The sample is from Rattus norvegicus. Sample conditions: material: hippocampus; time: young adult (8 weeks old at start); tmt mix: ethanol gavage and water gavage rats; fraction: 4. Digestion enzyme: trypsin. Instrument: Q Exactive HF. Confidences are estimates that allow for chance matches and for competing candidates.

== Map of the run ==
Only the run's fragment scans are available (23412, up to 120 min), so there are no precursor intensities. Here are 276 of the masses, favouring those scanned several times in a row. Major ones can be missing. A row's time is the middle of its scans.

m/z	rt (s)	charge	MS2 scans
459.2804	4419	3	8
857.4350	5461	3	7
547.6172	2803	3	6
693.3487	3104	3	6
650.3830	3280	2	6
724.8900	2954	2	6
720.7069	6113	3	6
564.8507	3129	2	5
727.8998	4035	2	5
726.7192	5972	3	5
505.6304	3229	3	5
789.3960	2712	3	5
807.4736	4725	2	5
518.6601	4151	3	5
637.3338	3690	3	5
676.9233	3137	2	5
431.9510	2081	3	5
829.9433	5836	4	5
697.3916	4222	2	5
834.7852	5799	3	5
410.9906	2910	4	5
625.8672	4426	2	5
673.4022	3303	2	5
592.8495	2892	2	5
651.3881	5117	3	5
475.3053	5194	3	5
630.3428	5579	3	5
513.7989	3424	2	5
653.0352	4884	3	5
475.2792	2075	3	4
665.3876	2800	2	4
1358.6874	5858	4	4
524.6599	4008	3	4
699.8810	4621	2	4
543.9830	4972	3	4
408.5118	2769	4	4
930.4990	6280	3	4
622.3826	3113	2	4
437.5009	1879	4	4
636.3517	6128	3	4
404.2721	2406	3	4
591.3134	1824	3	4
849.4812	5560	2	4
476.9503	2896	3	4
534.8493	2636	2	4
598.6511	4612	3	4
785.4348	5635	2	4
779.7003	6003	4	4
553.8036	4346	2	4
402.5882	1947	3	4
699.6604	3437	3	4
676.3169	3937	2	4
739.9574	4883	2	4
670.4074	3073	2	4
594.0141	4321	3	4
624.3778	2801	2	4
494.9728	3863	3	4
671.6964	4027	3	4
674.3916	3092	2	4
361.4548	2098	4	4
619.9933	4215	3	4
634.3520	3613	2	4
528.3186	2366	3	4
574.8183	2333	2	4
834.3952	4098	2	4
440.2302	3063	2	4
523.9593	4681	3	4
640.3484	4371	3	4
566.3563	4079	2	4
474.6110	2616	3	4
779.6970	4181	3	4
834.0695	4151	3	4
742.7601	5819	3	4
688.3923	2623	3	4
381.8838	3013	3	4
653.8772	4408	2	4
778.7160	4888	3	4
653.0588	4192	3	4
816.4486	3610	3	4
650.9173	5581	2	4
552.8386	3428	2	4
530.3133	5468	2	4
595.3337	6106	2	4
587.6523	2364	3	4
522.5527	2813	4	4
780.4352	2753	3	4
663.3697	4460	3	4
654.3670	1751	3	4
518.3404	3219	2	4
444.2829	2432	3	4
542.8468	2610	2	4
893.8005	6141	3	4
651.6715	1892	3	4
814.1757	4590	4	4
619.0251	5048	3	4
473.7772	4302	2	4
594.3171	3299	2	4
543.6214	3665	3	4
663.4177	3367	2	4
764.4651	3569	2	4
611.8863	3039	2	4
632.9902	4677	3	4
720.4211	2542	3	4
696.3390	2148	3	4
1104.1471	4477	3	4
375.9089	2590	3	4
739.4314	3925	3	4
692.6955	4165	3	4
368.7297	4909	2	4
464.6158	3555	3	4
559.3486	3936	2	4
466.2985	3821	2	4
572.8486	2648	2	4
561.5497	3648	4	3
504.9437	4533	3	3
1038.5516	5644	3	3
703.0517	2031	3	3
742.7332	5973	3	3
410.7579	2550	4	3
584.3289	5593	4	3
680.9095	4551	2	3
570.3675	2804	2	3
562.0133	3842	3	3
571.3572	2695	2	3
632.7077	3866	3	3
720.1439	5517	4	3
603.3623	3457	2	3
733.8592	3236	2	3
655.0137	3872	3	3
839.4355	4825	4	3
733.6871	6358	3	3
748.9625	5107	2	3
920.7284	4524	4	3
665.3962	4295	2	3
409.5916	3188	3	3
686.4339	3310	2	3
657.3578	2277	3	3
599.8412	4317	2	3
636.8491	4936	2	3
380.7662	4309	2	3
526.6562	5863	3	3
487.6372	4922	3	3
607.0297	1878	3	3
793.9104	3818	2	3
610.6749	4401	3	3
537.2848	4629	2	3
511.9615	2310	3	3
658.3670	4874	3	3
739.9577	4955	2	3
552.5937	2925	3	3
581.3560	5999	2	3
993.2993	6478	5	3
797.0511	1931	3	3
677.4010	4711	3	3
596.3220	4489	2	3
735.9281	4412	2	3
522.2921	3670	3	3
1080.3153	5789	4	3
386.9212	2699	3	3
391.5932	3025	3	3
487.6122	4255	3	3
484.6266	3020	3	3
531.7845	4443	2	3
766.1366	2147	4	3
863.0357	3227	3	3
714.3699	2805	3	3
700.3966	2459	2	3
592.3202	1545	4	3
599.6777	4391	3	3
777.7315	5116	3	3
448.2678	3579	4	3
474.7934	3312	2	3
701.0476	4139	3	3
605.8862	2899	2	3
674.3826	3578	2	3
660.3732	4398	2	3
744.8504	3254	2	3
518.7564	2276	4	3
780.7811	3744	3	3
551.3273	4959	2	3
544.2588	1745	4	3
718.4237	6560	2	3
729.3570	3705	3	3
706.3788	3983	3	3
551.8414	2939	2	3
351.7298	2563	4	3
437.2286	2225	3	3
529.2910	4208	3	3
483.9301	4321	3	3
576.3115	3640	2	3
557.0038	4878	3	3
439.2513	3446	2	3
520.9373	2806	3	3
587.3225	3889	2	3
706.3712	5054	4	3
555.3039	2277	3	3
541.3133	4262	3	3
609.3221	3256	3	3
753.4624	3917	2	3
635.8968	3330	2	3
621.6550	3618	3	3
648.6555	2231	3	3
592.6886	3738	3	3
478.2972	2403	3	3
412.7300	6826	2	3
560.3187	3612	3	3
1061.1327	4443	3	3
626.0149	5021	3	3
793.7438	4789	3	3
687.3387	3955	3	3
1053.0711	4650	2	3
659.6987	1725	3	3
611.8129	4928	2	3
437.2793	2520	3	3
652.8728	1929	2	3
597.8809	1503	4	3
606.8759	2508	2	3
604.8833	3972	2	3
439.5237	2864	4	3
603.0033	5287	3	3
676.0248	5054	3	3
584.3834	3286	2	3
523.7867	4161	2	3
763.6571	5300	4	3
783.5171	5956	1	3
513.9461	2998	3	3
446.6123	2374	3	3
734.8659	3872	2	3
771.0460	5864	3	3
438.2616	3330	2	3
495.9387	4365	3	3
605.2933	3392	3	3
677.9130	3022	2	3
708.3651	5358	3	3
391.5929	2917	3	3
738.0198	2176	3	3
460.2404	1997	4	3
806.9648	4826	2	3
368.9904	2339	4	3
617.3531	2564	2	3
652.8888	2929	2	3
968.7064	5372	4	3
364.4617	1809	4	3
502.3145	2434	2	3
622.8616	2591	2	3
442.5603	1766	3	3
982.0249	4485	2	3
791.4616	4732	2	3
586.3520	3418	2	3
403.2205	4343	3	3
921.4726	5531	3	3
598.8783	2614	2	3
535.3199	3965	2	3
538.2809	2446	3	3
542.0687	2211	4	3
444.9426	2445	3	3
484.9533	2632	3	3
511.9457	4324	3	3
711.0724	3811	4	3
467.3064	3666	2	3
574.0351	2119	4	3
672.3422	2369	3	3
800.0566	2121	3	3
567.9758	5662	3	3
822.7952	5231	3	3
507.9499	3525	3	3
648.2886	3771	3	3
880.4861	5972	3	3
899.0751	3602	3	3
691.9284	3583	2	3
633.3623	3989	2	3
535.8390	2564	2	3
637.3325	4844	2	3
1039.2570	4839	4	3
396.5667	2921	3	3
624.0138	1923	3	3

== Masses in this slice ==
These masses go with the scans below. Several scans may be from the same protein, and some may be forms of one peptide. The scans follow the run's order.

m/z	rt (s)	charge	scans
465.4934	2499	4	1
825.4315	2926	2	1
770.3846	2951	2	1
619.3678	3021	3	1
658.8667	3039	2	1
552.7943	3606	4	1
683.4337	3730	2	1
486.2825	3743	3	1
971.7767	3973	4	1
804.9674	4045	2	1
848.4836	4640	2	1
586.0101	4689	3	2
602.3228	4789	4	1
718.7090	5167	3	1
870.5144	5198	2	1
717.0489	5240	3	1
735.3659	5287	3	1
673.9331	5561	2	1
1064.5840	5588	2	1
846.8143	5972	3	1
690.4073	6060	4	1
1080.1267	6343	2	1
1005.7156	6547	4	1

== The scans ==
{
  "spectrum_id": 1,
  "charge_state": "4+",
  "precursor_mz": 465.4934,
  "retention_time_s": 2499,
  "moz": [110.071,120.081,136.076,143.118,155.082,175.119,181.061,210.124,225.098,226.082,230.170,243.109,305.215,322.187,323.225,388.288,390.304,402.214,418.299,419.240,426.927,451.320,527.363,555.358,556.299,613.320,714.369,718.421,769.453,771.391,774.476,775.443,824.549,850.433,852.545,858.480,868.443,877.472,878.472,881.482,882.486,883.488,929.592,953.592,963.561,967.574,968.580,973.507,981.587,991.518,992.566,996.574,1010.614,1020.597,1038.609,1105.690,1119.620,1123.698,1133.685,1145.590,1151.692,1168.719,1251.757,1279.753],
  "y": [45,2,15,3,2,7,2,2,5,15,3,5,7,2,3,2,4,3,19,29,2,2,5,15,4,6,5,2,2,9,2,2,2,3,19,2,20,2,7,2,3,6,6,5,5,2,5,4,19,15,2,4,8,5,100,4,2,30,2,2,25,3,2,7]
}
Explained peaks: 175.12 (y(1)) | 322.19 (y(2)) | 419.24 (y(3)) | 210.12 (y(3)++) | 556.30 (y(4)) | 613.32 (y(5)) | 714.37 (y(6)) | 771.39 (y(7)) | 868.44 (y(8)) | 418.30 (b(1)) | 555.36 (b(2)) | 718.42 (b(3)) | 775.44 (b(4)) | 991.52 (b(6)) | 1145.59 (b(8)) | 402.21 (y(3)-NH3) | 850.43 (y(8)-H2O) | 858.48 (b(5)-H2O) | 973.51 (b(6)-H2O) | 390.30 (a(1)) | 527.36 (a(2)) | 155.08 (int PG) | 110.07 (H immonium) | 120.08 (F immonium) | 136.08 (Y immonium) | 305.22 (intact tag)
Possible sequences:
#1 (tmtpro)-LHYGTDPGTGHPFR: 99%

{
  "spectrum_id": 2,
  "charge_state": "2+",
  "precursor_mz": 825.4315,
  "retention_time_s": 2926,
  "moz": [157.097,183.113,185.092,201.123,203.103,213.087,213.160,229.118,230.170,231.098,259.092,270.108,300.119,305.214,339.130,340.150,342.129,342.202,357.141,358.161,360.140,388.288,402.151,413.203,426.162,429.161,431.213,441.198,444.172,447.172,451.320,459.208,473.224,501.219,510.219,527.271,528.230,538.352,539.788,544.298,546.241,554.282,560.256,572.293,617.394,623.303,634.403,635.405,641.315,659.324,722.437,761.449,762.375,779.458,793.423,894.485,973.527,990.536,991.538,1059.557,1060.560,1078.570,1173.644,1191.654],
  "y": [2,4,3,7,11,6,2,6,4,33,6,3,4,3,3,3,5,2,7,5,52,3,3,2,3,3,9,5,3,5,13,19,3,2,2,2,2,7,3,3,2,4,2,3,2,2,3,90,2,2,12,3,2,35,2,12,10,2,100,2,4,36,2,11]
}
Explained peaks: 451.32 (y(1)) | 538.35 (y(2)) | 635.41 (y(3)) | 722.44 (y(4)) | 779.46 (y(5)) | 894.49 (y(6)) | 991.54 (y(7)) | 1078.57 (y(8)) | 539.79 (y(8)++) | 1191.65 (y(9)) | 231.10 (b(2)) | 360.14 (b(3)) | 459.21 (b(4)) | 572.29 (b(5)) | 659.32 (b(6)) | 617.39 (y(3)-H2O) | 761.45 (y(5)-H2O) | 973.53 (y(7)-H2O) | 1060.56 (y(8)-H2O) | 1173.64 (y(9)-H2O) | 213.09 (b(2)-H2O) | 342.13 (b(3)-H2O) | 441.20 (b(4)-H2O) | 554.28 (b(5)-H2O) | 641.32 (b(6)-H2O) | 203.10 (a(2)) | 431.21 (a(4)) | 544.30 (a(5)) | 157.10 (int SP-CO) | 183.11 (int LS-H2O) | 185.09 (int SP) | 201.12 (int LS) | 213.16 (int VL) | 229.12 (int EV) | 259.09 (int EE) | 270.11 (int PDG) | 300.12 (int SPD) | 340.15 (int EEV-H2O) | 342.20 (int EVL) | 357.14 (int SPDG) | 358.16 (int EEV) | 413.20 (int LSPD) | 305.21 (intact tag)
Possible sequences:
#1 TEEVLSPDGSPSK(tmtpro): 99%

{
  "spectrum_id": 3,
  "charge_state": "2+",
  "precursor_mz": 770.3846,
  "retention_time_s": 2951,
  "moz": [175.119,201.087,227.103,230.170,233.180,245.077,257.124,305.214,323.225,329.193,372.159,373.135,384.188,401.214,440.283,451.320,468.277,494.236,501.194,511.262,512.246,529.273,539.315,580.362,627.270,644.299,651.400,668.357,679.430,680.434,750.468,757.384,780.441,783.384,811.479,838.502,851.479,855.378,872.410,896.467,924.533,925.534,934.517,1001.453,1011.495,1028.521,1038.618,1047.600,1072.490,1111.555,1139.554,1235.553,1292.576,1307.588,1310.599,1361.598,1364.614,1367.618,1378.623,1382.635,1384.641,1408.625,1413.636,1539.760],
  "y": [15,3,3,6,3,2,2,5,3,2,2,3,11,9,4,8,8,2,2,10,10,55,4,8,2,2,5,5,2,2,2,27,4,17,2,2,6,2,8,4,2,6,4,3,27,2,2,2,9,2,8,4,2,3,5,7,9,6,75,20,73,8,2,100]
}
Explained peaks: 175.12 (y(1)) | 401.21 (y(3)) | 529.27 (y(4)) | 644.30 (y(5)) | 757.38 (y(6)) | 872.41 (y(7)) | 1001.45 (y(8)) | 1072.49 (y(9)) | 468.28 (b(1)) | 539.32 (b(2)) | 668.36 (b(3)) | 783.38 (b(4)) | 896.47 (b(5)) | 1011.50 (b(6)) | 1139.55 (b(7)) | 384.19 (y(3)-NH3) | 511.26 (y(4)-H2O) | 512.25 (y(4)-NH3) | 627.27 (y(5)-NH3) | 855.38 (y(7)-NH3) | 440.28 (a(1)) | 1111.56 (a(7)) | 1539.76 (precursor) | 305.21 (intact tag)
Possible sequences:
#1 (tmtpro)-YAEDLDQPER: 99%

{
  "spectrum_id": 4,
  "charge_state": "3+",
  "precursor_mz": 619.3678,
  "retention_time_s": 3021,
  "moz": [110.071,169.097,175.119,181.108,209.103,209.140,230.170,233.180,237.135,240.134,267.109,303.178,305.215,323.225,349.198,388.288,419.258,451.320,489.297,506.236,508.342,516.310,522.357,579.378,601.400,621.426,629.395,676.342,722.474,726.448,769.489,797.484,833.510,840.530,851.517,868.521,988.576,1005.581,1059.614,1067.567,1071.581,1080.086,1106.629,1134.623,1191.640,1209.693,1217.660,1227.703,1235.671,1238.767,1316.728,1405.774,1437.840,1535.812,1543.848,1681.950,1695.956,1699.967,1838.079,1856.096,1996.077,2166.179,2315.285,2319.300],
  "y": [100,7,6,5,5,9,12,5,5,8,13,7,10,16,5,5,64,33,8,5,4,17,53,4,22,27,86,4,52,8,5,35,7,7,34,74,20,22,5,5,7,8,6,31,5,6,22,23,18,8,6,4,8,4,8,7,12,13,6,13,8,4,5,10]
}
Explained peaks: 451.32 (y(1)) | 522.36 (y(2)) | 621.43 (y(3)) | 722.47 (y(4)) | 851.52 (y(5)) | 988.58 (y(6)) | 1059.61 (y(7)) | 1227.70 (y(9)) | 1437.84 (y(11)) | 419.26 (b(1)) | 516.31 (b(2)) | 629.40 (b(3)) | 726.45 (b(4)) | 797.48 (b(5)) | 868.52 (b(6)) | 1005.58 (b(7)) | 1134.62 (b(8)) | 1235.67 (b(9)) | 1405.77 (b(11)) | 833.51 (y(5)-H2O) | 1209.69 (y(9)-H2O) | 1217.66 (b(9)-H2O) | 1316.73 (b(10)-H2O) | 601.40 (a(3)) | 769.49 (a(5)) | 840.53 (a(6)) | 1106.63 (a(8)) | 1856.10 (precursor) | 169.10 (int PA) | 181.11 (int AH-CO) | 209.10 (int AH) | 240.13 (int PAA) | 267.11 (int HE) | 506.24 (int PAAHE) | 110.07 (H immonium) | 305.22 (intact tag)
Possible sequences:
#1 (tmtpro)-NPLPAAHETVAK(tmtpro): 99%

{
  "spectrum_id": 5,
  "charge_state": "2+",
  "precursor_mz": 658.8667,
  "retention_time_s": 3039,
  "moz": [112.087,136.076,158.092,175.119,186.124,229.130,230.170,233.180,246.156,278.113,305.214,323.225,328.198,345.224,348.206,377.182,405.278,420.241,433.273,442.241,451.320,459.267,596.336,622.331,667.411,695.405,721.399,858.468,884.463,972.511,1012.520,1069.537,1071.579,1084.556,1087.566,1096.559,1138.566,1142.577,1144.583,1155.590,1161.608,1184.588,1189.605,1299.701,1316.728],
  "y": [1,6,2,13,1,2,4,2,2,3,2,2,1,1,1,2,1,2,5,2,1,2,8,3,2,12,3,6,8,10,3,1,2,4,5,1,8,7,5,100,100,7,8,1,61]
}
Explained peaks: 175.12 (y(1)) | 246.16 (y(2)) | 345.22 (y(3)) | 459.27 (y(4)) | 622.33 (y(5)) | 721.40 (y(6)) | 884.46 (y(7)) | 433.27 (b(1)) | 596.34 (b(2)) | 695.41 (b(3)) | 858.47 (b(4)) | 972.51 (b(5)) | 1071.58 (b(6)) | 158.09 (y(1)-NH3) | 229.13 (y(2)-NH3) | 328.20 (y(3)-NH3) | 442.24 (y(4)-NH3) | 405.28 (a(1)) | 667.41 (a(3)) | 1316.73 (precursor) | 377.18 (int VYN) | 112.09 (R-NH3 immonium) | 136.08 (Y immonium) | 305.21 (intact tag)
Possible sequences:
#1 (tmtpro)-QYVYNVAR: 99%

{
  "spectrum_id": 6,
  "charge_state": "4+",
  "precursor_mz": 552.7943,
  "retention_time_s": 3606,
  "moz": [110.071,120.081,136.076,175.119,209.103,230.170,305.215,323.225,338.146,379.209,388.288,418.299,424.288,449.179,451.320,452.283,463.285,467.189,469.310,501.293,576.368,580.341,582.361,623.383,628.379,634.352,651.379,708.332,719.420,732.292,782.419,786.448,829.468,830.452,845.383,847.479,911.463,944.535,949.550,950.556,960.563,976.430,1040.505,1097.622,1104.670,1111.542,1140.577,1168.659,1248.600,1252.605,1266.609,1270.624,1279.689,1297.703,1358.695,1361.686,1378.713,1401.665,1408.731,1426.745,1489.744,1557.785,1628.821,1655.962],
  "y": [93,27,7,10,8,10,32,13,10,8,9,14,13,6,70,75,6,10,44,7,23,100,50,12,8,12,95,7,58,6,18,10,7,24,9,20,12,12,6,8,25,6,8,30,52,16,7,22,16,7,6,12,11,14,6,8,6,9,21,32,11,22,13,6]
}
Explained peaks: 451.32 (y(1)) | 582.36 (y(2)) | 719.42 (y(3)) | 847.48 (y(4)) | 960.56 (y(5)) | 1097.62 (y(6)) | 1168.66 (y(7)) | 1297.70 (y(8)) | 1426.75 (y(9)) | 1557.79 (y(10)) | 1628.82 (y(11)) | 452.28 (b(1)) | 580.34 (b(2)) | 651.38 (b(3)) | 782.42 (b(4)) | 911.46 (b(5)) | 1040.51 (b(6)) | 1111.54 (b(7)) | 1248.60 (b(8)) | 1361.69 (b(9)) | 1489.74 (b(10)) | 829.47 (y(4)-H2O) | 830.45 (y(4)-NH3) | 1279.69 (y(8)-H2O) | 1408.73 (y(9)-H2O) | 634.35 (b(3)-NH3) | 424.29 (a(1)) | 623.38 (a(3)) | 209.10 (int AH) | 338.15 (int EAH) | 379.21 (int HLQ) | 467.19 (int EEAH) | 110.07 (H immonium) | 120.08 (F immonium) | 305.22 (intact tag)
Possible sequences:
#1 (tmtpro)-FQAMEEAHLQHMK(tmtpro): 99%

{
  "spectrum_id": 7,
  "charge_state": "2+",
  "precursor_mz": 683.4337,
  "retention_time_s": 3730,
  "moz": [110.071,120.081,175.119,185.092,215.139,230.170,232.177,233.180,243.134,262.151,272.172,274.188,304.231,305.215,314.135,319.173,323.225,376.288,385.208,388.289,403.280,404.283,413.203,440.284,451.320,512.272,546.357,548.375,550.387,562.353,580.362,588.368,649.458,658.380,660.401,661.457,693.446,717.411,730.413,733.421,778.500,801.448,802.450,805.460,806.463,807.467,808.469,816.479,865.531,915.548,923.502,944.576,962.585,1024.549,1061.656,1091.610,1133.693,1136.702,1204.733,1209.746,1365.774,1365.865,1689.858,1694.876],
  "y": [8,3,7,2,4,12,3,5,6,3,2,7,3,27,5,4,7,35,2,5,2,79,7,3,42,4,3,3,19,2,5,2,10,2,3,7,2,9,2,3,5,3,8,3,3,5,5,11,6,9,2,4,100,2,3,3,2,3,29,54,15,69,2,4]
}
Explained peaks: 451.32 (y(1)) | 550.39 (y(2)) | 649.46 (y(3)) | 778.50 (y(4)) | 865.53 (y(5)) | 962.59 (y(6)) | 404.28 (b(1)) | 588.37 (b(3)) | 717.41 (b(4)) | 816.48 (b(5)) | 915.55 (b(6)) | 944.58 (y(6)-H2O) | 376.29 (a(1)) | 1365.87 (precursor) | 185.09 (int PS) | 314.14 (int PSE) | 413.20 (int PSEV) | 512.27 (int PSEVV) | 305.22 (intact tag)
Possible sequences:
#1 (tmtpro)-VPSEVVK(tmtpro): 99%

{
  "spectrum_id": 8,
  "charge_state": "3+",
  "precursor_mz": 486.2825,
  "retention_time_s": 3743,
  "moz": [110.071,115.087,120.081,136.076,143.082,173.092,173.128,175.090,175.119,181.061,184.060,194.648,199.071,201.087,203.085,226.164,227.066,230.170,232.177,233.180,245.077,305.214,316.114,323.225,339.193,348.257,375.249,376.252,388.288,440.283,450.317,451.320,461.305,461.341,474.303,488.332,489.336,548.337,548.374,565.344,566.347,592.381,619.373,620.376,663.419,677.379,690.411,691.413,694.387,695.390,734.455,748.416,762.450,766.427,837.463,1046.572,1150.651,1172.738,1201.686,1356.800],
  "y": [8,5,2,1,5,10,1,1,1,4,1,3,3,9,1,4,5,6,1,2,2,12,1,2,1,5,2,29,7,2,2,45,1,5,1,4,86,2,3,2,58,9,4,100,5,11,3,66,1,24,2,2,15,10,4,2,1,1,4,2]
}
Explained peaks: 451.32 (y(1)) | 226.16 (y(1)++) | 566.35 (y(2)) | 695.39 (y(3)) | 766.43 (y(4)) | 837.46 (y(5)) | 376.25 (b(1)) | 489.34 (b(2)) | 620.38 (b(3)) | 691.41 (b(4)) | 762.45 (b(5)) | 548.34 (y(2)-H2O) | 677.38 (y(3)-H2O) | 339.19 (y(3)-H2O++) | 748.42 (y(4)-H2O) | 348.26 (a(1)) | 461.34 (a(2)) | 592.38 (a(3)) | 663.42 (a(4)) | 734.46 (a(5)) | 115.09 (int AA-CO) | 143.08 (int AA) | 173.09 (int AE-CO) | 175.09 (int MA-CO) | 201.09 (int AE) | 203.09 (int MA) | 227.07 (int ED-H2O) | 245.08 (int ED) | 316.11 (int AED) | 305.21 (intact tag)
Possible sequences:
#1 (tmtpro)-ALMAAEDK(tmtpro): 99%

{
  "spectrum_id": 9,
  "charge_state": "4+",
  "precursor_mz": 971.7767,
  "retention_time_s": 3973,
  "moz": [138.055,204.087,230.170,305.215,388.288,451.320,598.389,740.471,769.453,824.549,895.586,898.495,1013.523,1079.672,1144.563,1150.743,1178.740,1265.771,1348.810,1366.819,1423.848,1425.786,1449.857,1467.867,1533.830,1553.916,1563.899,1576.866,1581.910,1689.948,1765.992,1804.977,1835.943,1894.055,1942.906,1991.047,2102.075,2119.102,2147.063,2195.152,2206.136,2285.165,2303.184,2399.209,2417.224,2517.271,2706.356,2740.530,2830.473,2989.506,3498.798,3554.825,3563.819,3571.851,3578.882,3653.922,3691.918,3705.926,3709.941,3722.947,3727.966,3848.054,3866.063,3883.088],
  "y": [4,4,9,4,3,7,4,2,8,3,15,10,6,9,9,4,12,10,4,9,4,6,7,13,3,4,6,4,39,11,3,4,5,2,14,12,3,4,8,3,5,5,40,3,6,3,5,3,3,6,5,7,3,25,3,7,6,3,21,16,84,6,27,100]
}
Explained peaks: 451.32 (y(1)) | 598.39 (y(2)) | 769.45 (y(4)) | 898.50 (y(5)) | 1013.52 (y(6)) | 1144.56 (y(7)) | 1576.87 (y(8)) | 1689.95 (y(9)) | 1804.98 (y(10)) | 1991.05 (y(12)) | 2119.10 (y(13)) | 2206.14 (y(14)) | 2303.18 (y(15)) | 2417.22 (y(16)) | 2706.36 (y(19)) | 2989.51 (y(22)) | 824.55 (b(2)) | 895.59 (b(3)) | 1079.67 (b(5)) | 1178.74 (b(6)) | 1265.77 (b(7)) | 1366.82 (b(8)) | 1467.87 (b(9)) | 1581.91 (b(10)) | 1765.99 (b(12)) | 1894.06 (b(13)) | 2195.15 (b(16)) | 2740.53 (b(18)) | 2102.08 (y(13)-NH3) | 2285.17 (y(15)-H2O) | 2399.21 (y(16)-H2O) | 1348.81 (b(8)-H2O) | 1449.86 (b(9)-H2O) | 1563.90 (b(10)-H2O) | 1150.74 (a(6)) | 1553.92 (a(10)) | 305.22 (intact tag)
Possible sequences:
#1 (tmtpro)-SK(tmtpro)APSVSTTNPSQGEDLK(tmtpro)MDEGNFK(tmtpro): 99%

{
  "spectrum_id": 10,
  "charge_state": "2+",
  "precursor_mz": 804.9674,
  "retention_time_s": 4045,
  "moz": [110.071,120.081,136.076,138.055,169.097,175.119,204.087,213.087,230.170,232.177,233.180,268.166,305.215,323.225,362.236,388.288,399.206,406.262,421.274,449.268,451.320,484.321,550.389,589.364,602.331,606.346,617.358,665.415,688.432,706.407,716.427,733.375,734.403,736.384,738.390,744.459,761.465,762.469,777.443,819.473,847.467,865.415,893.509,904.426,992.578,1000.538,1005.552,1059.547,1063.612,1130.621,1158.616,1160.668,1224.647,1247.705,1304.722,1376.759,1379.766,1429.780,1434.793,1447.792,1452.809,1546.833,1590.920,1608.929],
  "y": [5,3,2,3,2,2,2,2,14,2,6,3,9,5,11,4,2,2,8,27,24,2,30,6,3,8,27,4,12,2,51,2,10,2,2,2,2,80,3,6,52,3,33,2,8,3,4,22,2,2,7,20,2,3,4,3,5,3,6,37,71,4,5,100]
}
Explained peaks: 451.32 (y(1)) | 550.39 (y(2)) | 665.42 (y(3)) | 762.47 (y(4)) | 893.51 (y(5)) | 992.58 (y(6)) | 1063.61 (y(7)) | 1160.67 (y(8)) | 1247.71 (y(9)) | 362.24 (b(1)) | 449.27 (b(2)) | 617.36 (b(4)) | 716.43 (b(5)) | 847.47 (b(6)) | 1059.55 (b(8)) | 1158.62 (b(9)) | 744.46 (y(4)-H2O) | 421.27 (a(2)) | 589.36 (a(4)) | 688.43 (a(5)) | 819.47 (a(6)) | 1130.62 (a(9)) | 1608.93 (precursor) | 169.10 (int PA) | 213.09 (int PD) | 268.17 (int PAV) | 399.21 (int PAVM) | 305.22 (intact tag)
Possible sequences:
#1 (tmtpro)-GSPAVMPDVK(tmtpro): 99%

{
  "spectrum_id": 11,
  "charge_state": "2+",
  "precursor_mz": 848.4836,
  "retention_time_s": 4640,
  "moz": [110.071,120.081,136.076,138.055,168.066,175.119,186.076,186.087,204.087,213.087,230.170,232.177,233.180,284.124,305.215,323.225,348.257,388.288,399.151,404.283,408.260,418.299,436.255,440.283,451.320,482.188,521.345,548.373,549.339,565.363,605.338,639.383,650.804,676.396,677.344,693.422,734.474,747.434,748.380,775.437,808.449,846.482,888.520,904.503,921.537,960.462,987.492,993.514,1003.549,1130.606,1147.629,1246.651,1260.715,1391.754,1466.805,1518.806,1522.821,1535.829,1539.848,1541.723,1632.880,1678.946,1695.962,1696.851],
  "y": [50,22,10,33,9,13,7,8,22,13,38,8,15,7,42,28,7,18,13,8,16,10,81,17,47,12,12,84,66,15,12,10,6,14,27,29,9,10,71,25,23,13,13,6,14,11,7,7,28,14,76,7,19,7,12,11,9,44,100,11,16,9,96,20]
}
Explained peaks: 451.32 (y(1)) | 565.36 (y(2)) | 693.42 (y(3)) | 808.45 (y(4)) | 921.54 (y(5)) | 1147.63 (y(7)) | 1260.72 (y(8)) | 436.26 (b(1)) | 549.34 (b(2)) | 775.44 (b(4)) | 888.52 (b(5)) | 1003.55 (b(6)) | 676.40 (y(3)-NH3) | 904.50 (y(5)-NH3) | 1130.61 (y(7)-NH3) | 408.26 (a(1)) | 521.35 (a(2)) | 1695.96 (precursor) | 305.22 (intact tag)
Possible sequences:
#1 (tmtpro)-MLPEIDQNK(tmtpro): 99%

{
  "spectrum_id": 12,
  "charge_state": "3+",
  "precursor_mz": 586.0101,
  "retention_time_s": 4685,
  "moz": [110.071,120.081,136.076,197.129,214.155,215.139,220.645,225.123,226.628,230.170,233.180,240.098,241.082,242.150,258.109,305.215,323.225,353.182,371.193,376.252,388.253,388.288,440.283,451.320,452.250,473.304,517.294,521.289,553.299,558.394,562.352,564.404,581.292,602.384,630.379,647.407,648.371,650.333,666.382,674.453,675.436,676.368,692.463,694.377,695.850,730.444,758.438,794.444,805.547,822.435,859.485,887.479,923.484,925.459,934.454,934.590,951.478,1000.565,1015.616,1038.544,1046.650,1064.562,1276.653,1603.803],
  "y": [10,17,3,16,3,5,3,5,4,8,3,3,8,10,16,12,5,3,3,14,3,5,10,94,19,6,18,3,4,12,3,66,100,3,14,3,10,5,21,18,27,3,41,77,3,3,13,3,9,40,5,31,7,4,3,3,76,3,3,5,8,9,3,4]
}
Explained peaks: 451.32 (y(1)) | 564.40 (y(2)) | 692.46 (y(3)) | 805.55 (y(4)) | 934.59 (y(5)) | 452.25 (b(1)) | 581.29 (b(2)) | 694.38 (b(3)) | 822.44 (b(4)) | 951.48 (b(5)) | 1064.56 (b(6)) | 674.45 (y(3)-H2O) | 675.44 (y(3)-NH3) | 517.29 (b(2)-CH4SO) | 630.38 (b(3)-CH4SO) | 676.37 (b(3)-H2O) | 758.44 (b(4)-CH4SO) | 887.48 (b(5)-CH4SO) | 934.45 (b(5)-NH3) | 1000.57 (b(6)-CH4SO) | 553.30 (a(2)) | 666.38 (a(3)) | 794.44 (a(4)) | 923.48 (a(5)) | 214.16 (int LQ-CO) | 240.10 (int QE-H2O) | 242.15 (int LQ) | 258.11 (int QE) | 353.18 (int ELQ-H2O) | 371.19 (int ELQ) | 305.22 (intact tag)
Possible sequences:
#1 (tmtpro)-M(ox)ELQEIQLK(tmtpro): 50%
#2 (tmtpro)-M(ox)EIQEIQLK(tmtpro): 50%

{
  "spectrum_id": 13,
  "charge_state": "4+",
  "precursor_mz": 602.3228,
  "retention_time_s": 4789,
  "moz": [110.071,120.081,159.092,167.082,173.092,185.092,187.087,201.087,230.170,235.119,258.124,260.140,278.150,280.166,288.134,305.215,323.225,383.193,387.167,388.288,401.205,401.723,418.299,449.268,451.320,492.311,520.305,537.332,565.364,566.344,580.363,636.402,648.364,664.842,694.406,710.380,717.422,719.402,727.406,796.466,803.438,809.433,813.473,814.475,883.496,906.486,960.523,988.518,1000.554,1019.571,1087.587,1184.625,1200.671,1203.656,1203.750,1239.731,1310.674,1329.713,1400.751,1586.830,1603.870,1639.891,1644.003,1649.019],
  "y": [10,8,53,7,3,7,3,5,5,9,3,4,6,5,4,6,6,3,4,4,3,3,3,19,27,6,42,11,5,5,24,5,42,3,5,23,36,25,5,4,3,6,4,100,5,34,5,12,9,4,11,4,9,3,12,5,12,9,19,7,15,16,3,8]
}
Explained peaks: 451.32 (y(1)) | 580.36 (y(2)) | 717.42 (y(3)) | 814.48 (y(4)) | 1000.55 (y(5)) | 1087.59 (y(6)) | 1200.67 (y(7)) | 1329.71 (y(8)) | 1400.75 (y(9)) | 1586.83 (y(10)) | 449.27 (b(2)) | 520.31 (b(3)) | 648.36 (b(4)) | 719.40 (b(5)) | 796.47 (y(4)-H2O) | 988.52 (b(7)-H2O) | 492.31 (a(3)) | 173.09 (int AT) | 201.09 (int AE) | 235.12 (int PH) | 258.12 (int WA) | 260.14 (int TW-CO) | 288.13 (int TW) | 387.17 (int WAE) | 401.21 (int AELS) | 110.07 (H immonium) | 159.09 (W immonium) | 305.22 (intact tag)
Possible sequences:
#1 (tmtpro)-SGAQATWAELSWPHEK(tmtpro): 99%
Probably mixed in: (tmtpro)-NHVVEVSDSGLITIAGGK(tmtpro) [z=4] - 565.36 (y(3)) | 636.40 (y(4)) | 883.50 (b(5)) | 1184.63 (b(8))

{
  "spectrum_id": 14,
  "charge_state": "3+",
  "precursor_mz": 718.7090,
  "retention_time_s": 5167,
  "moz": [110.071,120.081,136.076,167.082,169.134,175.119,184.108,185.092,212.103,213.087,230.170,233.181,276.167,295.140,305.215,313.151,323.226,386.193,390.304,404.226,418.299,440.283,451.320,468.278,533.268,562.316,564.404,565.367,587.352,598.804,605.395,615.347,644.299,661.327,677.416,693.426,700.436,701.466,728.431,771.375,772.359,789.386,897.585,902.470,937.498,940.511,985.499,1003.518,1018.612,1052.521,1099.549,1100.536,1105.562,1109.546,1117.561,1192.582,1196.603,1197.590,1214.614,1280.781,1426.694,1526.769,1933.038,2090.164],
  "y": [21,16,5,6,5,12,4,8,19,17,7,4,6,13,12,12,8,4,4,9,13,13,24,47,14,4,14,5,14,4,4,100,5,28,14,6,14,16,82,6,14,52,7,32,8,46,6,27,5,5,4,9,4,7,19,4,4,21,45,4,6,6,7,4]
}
Explained peaks: 175.12 (y(1)) | 276.17 (y(2)) | 404.23 (y(3)) | 533.27 (y(4)) | 661.33 (y(5)) | 789.39 (y(6)) | 902.47 (y(7)) | 1003.52 (y(8)) | 1117.56 (y(9)) | 1214.61 (y(10)) | 1426.69 (y(12)) | 468.28 (b(1)) | 615.35 (b(2)) | 728.43 (b(3)) | 940.51 (b(5)) | 644.30 (y(5)-NH3) | 771.38 (y(6)-H2O) | 772.36 (y(6)-NH3) | 386.19 (y(6)-H2O++) | 985.50 (y(8)-H2O) | 1099.55 (y(9)-H2O) | 1100.54 (y(9)-NH3) | 1196.60 (y(10)-H2O) | 1197.59 (y(10)-NH3) | 598.80 (y(10)-H2O++) | 440.28 (a(1)) | 587.35 (a(2)) | 700.44 (a(3)) | 184.11 (int PN-CO) | 185.09 (int PD-CO) | 212.10 (int PN) | 213.09 (int PD) | 295.14 (int PNT-H2O) | 313.15 (int PNT) | 120.08 (F immonium) | 136.08 (Y immonium) | 305.22 (intact tag)
Possible sequences:
#1 (tmtpro)-YFIPDPNTLQQEQTR: 99%

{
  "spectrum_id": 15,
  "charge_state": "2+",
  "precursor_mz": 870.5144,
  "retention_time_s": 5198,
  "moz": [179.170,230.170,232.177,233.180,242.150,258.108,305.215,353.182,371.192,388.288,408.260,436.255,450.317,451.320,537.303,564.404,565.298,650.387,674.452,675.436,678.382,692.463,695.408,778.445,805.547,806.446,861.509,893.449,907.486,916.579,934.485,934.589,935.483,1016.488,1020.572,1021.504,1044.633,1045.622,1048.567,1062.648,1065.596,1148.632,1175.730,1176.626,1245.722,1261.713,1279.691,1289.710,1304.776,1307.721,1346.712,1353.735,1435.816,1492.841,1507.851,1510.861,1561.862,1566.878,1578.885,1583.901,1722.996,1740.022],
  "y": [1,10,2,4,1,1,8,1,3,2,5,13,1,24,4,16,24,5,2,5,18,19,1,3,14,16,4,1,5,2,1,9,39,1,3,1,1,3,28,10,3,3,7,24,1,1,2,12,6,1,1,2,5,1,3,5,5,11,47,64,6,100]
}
Explained peaks: 451.32 (y(1)) | 564.40 (y(2)) | 692.46 (y(3)) | 805.55 (y(4)) | 934.59 (y(5)) | 1062.65 (y(6)) | 1175.73 (y(7)) | 1304.78 (y(8)) | 436.26 (b(1)) | 565.30 (b(2)) | 678.38 (b(3)) | 806.45 (b(4)) | 935.48 (b(5)) | 1048.57 (b(6)) | 1176.63 (b(7)) | 1289.71 (b(8)) | 674.45 (y(3)-H2O) | 675.44 (y(3)-NH3) | 916.58 (y(5)-H2O) | 1044.63 (y(6)-H2O) | 1045.62 (y(6)-NH3) | 408.26 (a(1)) | 537.30 (a(2)) | 650.39 (a(3)) | 778.45 (a(4)) | 907.49 (a(5)) | 1020.57 (a(6)) | 1148.63 (a(7)) | 1261.71 (a(8)) | 861.51 (precursor-H2O++) | 1740.02 (precursor) | 242.15 (int LQ) | 258.11 (int QE) | 353.18 (int ELQ-H2O) | 371.19 (int ELQ) | 305.22 (intact tag)
Possible sequences:
#1 (tmtpro)-MELQEIQLK(tmtpro): 50%
#2 (tmtpro)-MEIQEIQLK(tmtpro): 50%

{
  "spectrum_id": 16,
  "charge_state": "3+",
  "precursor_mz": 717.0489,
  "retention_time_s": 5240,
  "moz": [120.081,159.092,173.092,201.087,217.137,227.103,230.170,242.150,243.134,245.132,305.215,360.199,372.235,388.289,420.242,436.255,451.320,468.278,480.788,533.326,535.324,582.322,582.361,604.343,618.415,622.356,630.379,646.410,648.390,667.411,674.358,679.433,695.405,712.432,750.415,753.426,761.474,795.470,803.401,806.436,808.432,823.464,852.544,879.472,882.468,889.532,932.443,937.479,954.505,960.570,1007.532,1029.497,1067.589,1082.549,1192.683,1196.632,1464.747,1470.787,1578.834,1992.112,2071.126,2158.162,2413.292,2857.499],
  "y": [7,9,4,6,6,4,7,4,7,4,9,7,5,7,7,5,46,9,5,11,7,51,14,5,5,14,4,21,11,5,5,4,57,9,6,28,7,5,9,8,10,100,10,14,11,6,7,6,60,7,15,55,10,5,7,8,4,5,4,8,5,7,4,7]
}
Explained peaks: 451.32 (y(1)) | 582.36 (y(2)) | 753.43 (y(4)) | 882.47 (y(5)) | 1082.55 (y(7)) | 468.28 (b(1)) | 582.32 (b(2)) | 695.41 (b(3)) | 823.46 (b(4)) | 954.51 (b(5)) | 1067.59 (b(6)) | 1196.63 (b(7)) | 806.44 (b(4)-NH3) | 937.48 (b(5)-NH3) | 667.41 (a(3)) | 795.47 (a(4)) | 173.09 (int EA-CO) | 201.09 (int EA) | 217.14 (int ML-CO) | 242.15 (int LQ) | 243.13 (int LE) | 245.13 (int ML) | 305.22 (intact tag)
Possible sequences:
#1 (tmtpro)-YNLQMLEAEGNMK(tmtpro): 99%

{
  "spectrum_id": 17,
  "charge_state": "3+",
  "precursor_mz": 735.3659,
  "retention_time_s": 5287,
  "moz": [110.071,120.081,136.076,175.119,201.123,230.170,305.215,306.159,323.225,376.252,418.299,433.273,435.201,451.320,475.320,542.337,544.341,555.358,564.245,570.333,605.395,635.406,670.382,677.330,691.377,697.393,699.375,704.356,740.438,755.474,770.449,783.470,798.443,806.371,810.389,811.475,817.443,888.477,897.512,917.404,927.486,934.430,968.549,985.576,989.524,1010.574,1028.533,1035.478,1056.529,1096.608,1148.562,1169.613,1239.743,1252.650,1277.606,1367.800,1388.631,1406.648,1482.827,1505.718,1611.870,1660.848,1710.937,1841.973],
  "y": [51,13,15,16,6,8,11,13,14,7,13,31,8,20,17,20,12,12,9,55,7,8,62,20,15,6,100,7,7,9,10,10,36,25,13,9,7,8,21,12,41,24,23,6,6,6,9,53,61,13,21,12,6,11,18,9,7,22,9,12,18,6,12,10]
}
Explained peaks: 175.12 (y(1)) | 306.16 (y(2)) | 435.20 (y(3)) | 564.25 (y(4)) | 677.33 (y(5)) | 806.37 (y(6)) | 934.43 (y(7)) | 1035.48 (y(8)) | 1148.56 (y(9)) | 1277.61 (y(10)) | 1406.65 (y(11)) | 1505.72 (y(12)) | 433.27 (b(1)) | 570.33 (b(2)) | 699.38 (b(3)) | 798.44 (b(4)) | 927.49 (b(5)) | 1056.53 (b(6)) | 1169.61 (b(7)) | 917.40 (y(7)-NH3) | 1388.63 (y(11)-H2O) | 1252.65 (b(8)-H2O) | 542.34 (a(2)) | 770.45 (a(4)) | 1028.53 (a(6)) | 110.07 (H immonium) | 305.22 (intact tag)
Possible sequences:
#1 (tmtpro)-QHEVEELTQELEEMR: 99%

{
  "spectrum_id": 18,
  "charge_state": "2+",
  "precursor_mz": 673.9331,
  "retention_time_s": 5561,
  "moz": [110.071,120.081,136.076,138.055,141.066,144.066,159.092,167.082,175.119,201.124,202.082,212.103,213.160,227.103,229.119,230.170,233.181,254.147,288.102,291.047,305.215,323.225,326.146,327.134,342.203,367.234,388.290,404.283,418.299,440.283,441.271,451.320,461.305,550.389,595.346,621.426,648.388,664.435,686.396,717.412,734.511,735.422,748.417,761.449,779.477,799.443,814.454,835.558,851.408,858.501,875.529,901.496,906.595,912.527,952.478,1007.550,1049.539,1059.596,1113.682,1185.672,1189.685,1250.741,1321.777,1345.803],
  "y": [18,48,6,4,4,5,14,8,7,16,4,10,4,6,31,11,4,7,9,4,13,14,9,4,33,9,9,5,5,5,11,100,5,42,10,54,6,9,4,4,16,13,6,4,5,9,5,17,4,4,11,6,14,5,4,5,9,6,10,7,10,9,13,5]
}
Explained peaks: 451.32 (y(1)) | 550.39 (y(2)) | 621.43 (y(3)) | 734.51 (y(4)) | 835.56 (y(5)) | 906.60 (y(6)) | 229.12 (b(2)) | 342.20 (b(3)) | 441.27 (b(4)) | 595.35 (b(6)-H2O) | 201.12 (a(2)) | 213.16 (int IV) | 305.22 (intact tag)
Possible sequences:
#1 DLIVATIAVK(tmtpro): 99%

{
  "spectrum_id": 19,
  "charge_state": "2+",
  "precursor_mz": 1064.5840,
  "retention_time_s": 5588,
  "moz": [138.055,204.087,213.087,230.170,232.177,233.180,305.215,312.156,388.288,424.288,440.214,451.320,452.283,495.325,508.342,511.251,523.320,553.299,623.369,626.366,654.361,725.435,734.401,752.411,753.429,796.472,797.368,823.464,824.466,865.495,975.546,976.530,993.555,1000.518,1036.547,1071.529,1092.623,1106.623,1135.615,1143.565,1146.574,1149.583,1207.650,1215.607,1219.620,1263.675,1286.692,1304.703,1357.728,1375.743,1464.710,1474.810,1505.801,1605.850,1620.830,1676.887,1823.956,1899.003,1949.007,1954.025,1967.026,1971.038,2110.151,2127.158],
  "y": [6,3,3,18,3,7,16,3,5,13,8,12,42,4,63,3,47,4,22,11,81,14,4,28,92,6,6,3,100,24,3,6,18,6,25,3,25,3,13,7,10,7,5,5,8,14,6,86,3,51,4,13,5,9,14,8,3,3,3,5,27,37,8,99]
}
Explained peaks: 451.32 (y(1)) | 508.34 (y(2)) | 623.37 (y(3)) | 752.41 (y(4)) | 865.50 (y(5)) | 993.56 (y(6)) | 1092.62 (y(7)) | 1207.65 (y(8)) | 1304.70 (y(9)) | 1375.74 (y(10)) | 1474.81 (y(11)) | 1605.85 (y(12)) | 1676.89 (y(13)) | 452.28 (b(1)) | 523.32 (b(2)) | 654.36 (b(3)) | 753.43 (b(4)) | 824.47 (b(5)) | 1036.55 (b(7)) | 1135.62 (b(8)) | 1263.68 (b(9)) | 1505.80 (b(11)) | 1620.83 (b(12)) | 734.40 (y(4)-H2O) | 975.55 (y(6)-H2O) | 976.53 (y(6)-NH3) | 1286.69 (y(9)-H2O) | 1357.73 (y(10)-H2O) | 424.29 (a(1)) | 495.33 (a(2)) | 626.37 (a(3)) | 725.44 (a(4)) | 796.47 (a(5)) | 213.09 (int PD) | 312.16 (int PDV) | 440.21 (int PDVQ) | 553.30 (int PDVQI) | 305.22 (intact tag)
Possible sequences:
#1 (tmtpro)-FAMVAPDVQIEDGK(tmtpro): 99%

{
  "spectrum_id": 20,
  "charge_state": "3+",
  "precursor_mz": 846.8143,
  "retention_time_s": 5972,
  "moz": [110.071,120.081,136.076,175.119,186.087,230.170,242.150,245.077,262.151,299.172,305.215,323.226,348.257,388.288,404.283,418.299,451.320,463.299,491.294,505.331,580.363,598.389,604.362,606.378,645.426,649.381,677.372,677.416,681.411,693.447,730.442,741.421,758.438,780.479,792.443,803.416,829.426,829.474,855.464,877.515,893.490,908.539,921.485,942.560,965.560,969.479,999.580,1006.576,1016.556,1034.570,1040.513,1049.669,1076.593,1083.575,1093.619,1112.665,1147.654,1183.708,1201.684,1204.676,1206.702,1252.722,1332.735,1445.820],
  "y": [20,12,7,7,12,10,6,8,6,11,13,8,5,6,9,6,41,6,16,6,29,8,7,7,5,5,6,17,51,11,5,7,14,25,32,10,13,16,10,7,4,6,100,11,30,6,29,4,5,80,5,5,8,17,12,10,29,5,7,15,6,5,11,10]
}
Explained peaks: 451.32 (y(1)) | 580.36 (y(2)) | 681.41 (y(3)) | 780.48 (y(4)) | 908.54 (y(5)) | 965.56 (y(6)) | 1093.62 (y(7)) | 1206.70 (y(8)) | 404.28 (b(1)) | 505.33 (b(2)) | 606.38 (b(3)) | 677.42 (b(4)) | 792.44 (b(5)) | 921.49 (b(6)) | 1034.57 (b(7)) | 1147.65 (b(8)) | 1204.68 (b(9)) | 1332.74 (b(10)) | 1445.82 (b(11)) | 1076.59 (y(7)-NH3) | 1016.56 (b(7)-H2O) | 893.49 (a(6)) | 1006.58 (a(7)) | 186.09 (int GQ) | 242.15 (int QL) | 245.08 (int DE) | 299.17 (int LGQ) | 305.22 (intact tag)
Possible sequences:
#1 (tmtpro)-VTTADELLGQLQGQVTEK(tmtpro): 99%

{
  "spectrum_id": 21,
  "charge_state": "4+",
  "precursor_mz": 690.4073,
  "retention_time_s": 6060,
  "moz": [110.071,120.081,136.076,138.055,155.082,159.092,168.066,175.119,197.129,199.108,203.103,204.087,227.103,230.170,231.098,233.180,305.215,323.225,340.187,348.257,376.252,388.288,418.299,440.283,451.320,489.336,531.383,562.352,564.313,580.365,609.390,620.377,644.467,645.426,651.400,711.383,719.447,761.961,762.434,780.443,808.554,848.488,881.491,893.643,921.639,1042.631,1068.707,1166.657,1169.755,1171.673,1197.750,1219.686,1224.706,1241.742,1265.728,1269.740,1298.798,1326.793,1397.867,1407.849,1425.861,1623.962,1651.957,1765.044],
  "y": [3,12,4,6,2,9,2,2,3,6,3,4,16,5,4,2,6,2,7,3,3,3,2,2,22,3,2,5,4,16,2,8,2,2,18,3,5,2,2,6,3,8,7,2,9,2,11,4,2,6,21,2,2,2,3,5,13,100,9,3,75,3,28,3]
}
Explained peaks: 451.32 (y(1)) | 580.37 (y(2)) | 651.40 (y(3)) | 780.44 (y(4)) | 881.49 (y(5)) | 808.55 (b(2)) | 921.64 (b(3)) | 1068.71 (b(4)) | 1197.75 (b(5)) | 1326.79 (b(6)) | 1425.86 (b(7)) | 761.96 (b(8)++) | 1651.96 (b(9)) | 1765.04 (b(10)) | 562.35 (y(2)-H2O) | 762.43 (y(4)-H2O) | 1219.69 (y(8)-NH3) | 1407.85 (b(7)-H2O) | 893.64 (a(3)) | 1169.76 (a(5)) | 1298.80 (a(6)) | 1397.87 (a(7)) | 1623.96 (a(9)) | 197.13 (int VP) | 199.11 (int PE-CO) | 203.10 (int TE-CO) | 227.10 (int PE) | 231.10 (int TE) | 340.19 (int PEL) | 120.08 (F immonium) | 305.22 (intact tag)
Possible sequences:
#1 (tmtpro)-K(tmtpro)ALFEEVPELLTEAEK(tmtpro): 98%

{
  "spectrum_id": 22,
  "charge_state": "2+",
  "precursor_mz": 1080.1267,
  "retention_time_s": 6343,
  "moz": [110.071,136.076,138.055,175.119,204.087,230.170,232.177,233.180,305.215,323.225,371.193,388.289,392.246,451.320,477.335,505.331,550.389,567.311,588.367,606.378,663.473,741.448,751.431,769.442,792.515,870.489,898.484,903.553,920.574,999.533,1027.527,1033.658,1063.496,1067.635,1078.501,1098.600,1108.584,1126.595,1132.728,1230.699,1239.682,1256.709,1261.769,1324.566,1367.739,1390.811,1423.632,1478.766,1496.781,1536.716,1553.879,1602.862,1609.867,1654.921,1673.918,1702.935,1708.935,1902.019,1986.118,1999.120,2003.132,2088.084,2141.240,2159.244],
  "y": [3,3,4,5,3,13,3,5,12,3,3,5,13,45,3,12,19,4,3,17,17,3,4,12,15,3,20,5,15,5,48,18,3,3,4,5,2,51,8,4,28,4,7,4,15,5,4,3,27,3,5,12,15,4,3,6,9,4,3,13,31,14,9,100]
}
Explained peaks: 451.32 (y(1)) | 550.39 (y(2)) | 663.47 (y(3)) | 792.52 (y(4)) | 920.57 (y(5)) | 1033.66 (y(6)) | 1132.73 (y(7)) | 1261.77 (y(8)) | 1390.81 (y(9)) | 1553.88 (y(10)) | 1654.92 (y(11)) | 392.25 (b(1)) | 505.33 (b(2)) | 606.38 (b(3)) | 769.44 (b(4)) | 898.48 (b(5)) | 1027.53 (b(6)) | 1126.60 (b(7)) | 1239.68 (b(8)) | 1367.74 (b(9)) | 1496.78 (b(10)) | 1609.87 (b(11)) | 1708.94 (b(12)) | 903.55 (y(5)-NH3) | 588.37 (b(3)-H2O) | 751.43 (b(4)-H2O) | 1108.58 (b(7)-H2O) | 1478.77 (b(10)-H2O) | 477.34 (a(2)) | 741.45 (a(4)) | 870.49 (a(5)) | 999.53 (a(6)) | 1098.60 (a(7)) | 2159.24 (precursor) | 371.19 (int LQE) | 136.08 (Y immonium) | 305.22 (intact tag)
Possible sequences:
#1 (tmtpro)-SLTYEEVLQELVK(tmtpro): 99%

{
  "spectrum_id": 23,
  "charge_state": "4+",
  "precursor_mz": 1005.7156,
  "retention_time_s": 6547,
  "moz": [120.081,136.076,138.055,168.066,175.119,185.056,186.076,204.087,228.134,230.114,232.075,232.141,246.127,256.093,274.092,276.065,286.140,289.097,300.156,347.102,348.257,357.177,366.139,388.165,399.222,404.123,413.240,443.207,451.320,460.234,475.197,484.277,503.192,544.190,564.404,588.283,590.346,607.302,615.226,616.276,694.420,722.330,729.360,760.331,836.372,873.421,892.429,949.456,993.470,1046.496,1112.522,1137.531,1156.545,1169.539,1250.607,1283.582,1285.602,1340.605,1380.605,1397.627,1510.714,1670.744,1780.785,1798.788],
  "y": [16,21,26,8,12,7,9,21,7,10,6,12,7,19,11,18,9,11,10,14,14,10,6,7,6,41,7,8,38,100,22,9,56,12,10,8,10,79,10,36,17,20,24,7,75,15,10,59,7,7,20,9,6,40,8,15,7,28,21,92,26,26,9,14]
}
Explained peaks: 175.12 (y(1)) | 232.14 (y(2)) | 460.23 (y(4)) | 607.30 (y(5)) | 722.33 (y(6)) | 836.37 (y(7)) | 949.46 (y(8)) | 1112.52 (y(9)) | 1169.54 (y(10)) | 1283.58 (y(11)) | 1340.61 (y(12)) | 1397.63 (y(13)) | 1510.71 (y(14)) | 1670.74 (y(15)) | 1798.79 (y(16)) | 276.07 (b(2)) | 347.10 (b(3)) | 404.12 (b(4)) | 503.19 (b(5)) | 616.28 (b(6)) | 729.36 (b(7)) | 892.43 (b(8)) | 993.47 (b(9)) | 443.21 (y(4)-NH3) | 1380.61 (y(13)-NH3) | 1780.79 (y(16)-H2O) | 1046.50 (b(10)-H2O) | 475.20 (a(5)) | 588.28 (a(6)) | 228.13 (int QV) | 230.11 (int TQ) | 232.08 (int C(cam)A) | 286.14 (int LDG) | 289.10 (int QC(cam)) | 300.16 (int ALD) | 357.18 (int ALDG) | 388.17 (int C(cam)AGV) | 399.22 (int VALD) | 120.08 (F immonium) | 136.08 (Y immonium)
Possible sequences:
#1 DC(cam)AGVILYTAEC(cam)ATQVALDGIQC(cam)LGGNGYINDFPMGR: 99%

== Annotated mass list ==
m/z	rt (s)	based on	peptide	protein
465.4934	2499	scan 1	(tmtpro)-LHYGTDPGTGHPFR	FAD synthase (A6J6F7)
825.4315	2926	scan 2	TEEVLSPDGSPSK(tmtpro)	Add3
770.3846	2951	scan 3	(tmtpro)-YAEDLDQPER	Sash1
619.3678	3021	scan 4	(tmtpro)-NPLPAAHETVAK(tmtpro)	Hpx
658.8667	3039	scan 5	(tmtpro)-QYVYNVAR	Ivd
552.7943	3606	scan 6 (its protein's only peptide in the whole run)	(tmtpro)-FQAMEEAHLQHMK(tmtpro)	Fcho1 (rests on one peptide)
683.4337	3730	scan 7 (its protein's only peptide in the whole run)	(tmtpro)-VPSEVVK(tmtpro)	Slc25a26 (rests on one peptide)
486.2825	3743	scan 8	(tmtpro)-ALMAAEDK(tmtpro)	a variant or close relative of Tpm3
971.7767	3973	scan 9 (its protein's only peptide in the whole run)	(tmtpro)-SK(tmtpro)APSVSTTNPSQGEDLK(tmtpro)MDEGNFK(tmtpro)	Ncam1 (rests on one peptide)
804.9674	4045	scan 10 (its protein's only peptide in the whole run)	(tmtpro)-GSPAVMPDVK(tmtpro)	Tdrd7 (rests on one peptide)
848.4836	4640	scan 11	(tmtpro)-MLPEIDQNK(tmtpro)	Eif4g2
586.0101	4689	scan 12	(tmtpro)-M(ox)ELQEIQLK(tmtpro) (I or L uncertain)	Tpm3 (or a close relative)
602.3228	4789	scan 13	(tmtpro)-SGAQATWAELSWPHEK(tmtpro)	Hpx
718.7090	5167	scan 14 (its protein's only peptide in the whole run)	(tmtpro)-YFIPDPNTLQQEQTR	Ptpn3 (rests on one peptide)
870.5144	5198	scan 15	(tmtpro)-MELQEIQLK(tmtpro) (I or L uncertain)	Tpm3 (or a close relative)
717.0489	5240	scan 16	(tmtpro)-YNLQMLEAEGNMK(tmtpro)	FAD synthase (A6J6F7)
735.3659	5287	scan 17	(tmtpro)-QHEVEELTQELEEMR	Akap9
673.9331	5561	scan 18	DLIVATIAVK(tmtpro)	Atic
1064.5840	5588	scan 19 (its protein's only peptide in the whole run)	(tmtpro)-FAMVAPDVQIEDGK(tmtpro)	Uba2 (rests on one peptide)
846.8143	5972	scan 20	(tmtpro)-VTTADELLGQLQGQVTEK(tmtpro)	Akap9
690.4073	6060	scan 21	(tmtpro)-K(tmtpro)ALFEEVPELLTEAEK(tmtpro)	Atic
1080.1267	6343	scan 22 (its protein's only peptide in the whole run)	(tmtpro)-SLTYEEVLQELVK(tmtpro)	Rab11fip2 (rests on one peptide)
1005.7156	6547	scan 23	DC(cam)AGVILYTAEC(cam)ATQVALDGIQC(cam)LGGNGYINDFPMGR	Ivd

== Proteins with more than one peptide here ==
- Scans 1 and 16: 2 peptides of FAD synthase (rCG_62600, A6J6F7). These scans cover residues 132-145 and 359-371 of its 552 residues.
- Scans 4 and 13: 2 peptides of Hemopexin (Hpx, P20059). These scans cover residues 24-35 and 385-400 of its 460 residues.
- Scans 5 and 23: 2 peptides of Isovaleryl-CoA dehydrogenase, mitochondrial (Ivd, P12007). These scans cover residues 339-346 and 357-393 of its 424 residues.
- Scans 8, 12 and 15: 2 peptides of Tropomyosin alpha-3 chain (Tpm3, Q63610) or of its close relatives.
- Scans 17 and 20: 2 peptides of A-kinase anchoring protein 9 (Akap9, A0A0G2K548). These scans cover residues 155-169 and 332-349 of its 3847 residues.
- Scans 18 and 21: 2 peptides of Bifunctional purine biosynthesis protein ATIC (Atic, O35567). These scans cover residues 417-426 and 509-524 of its 592 residues.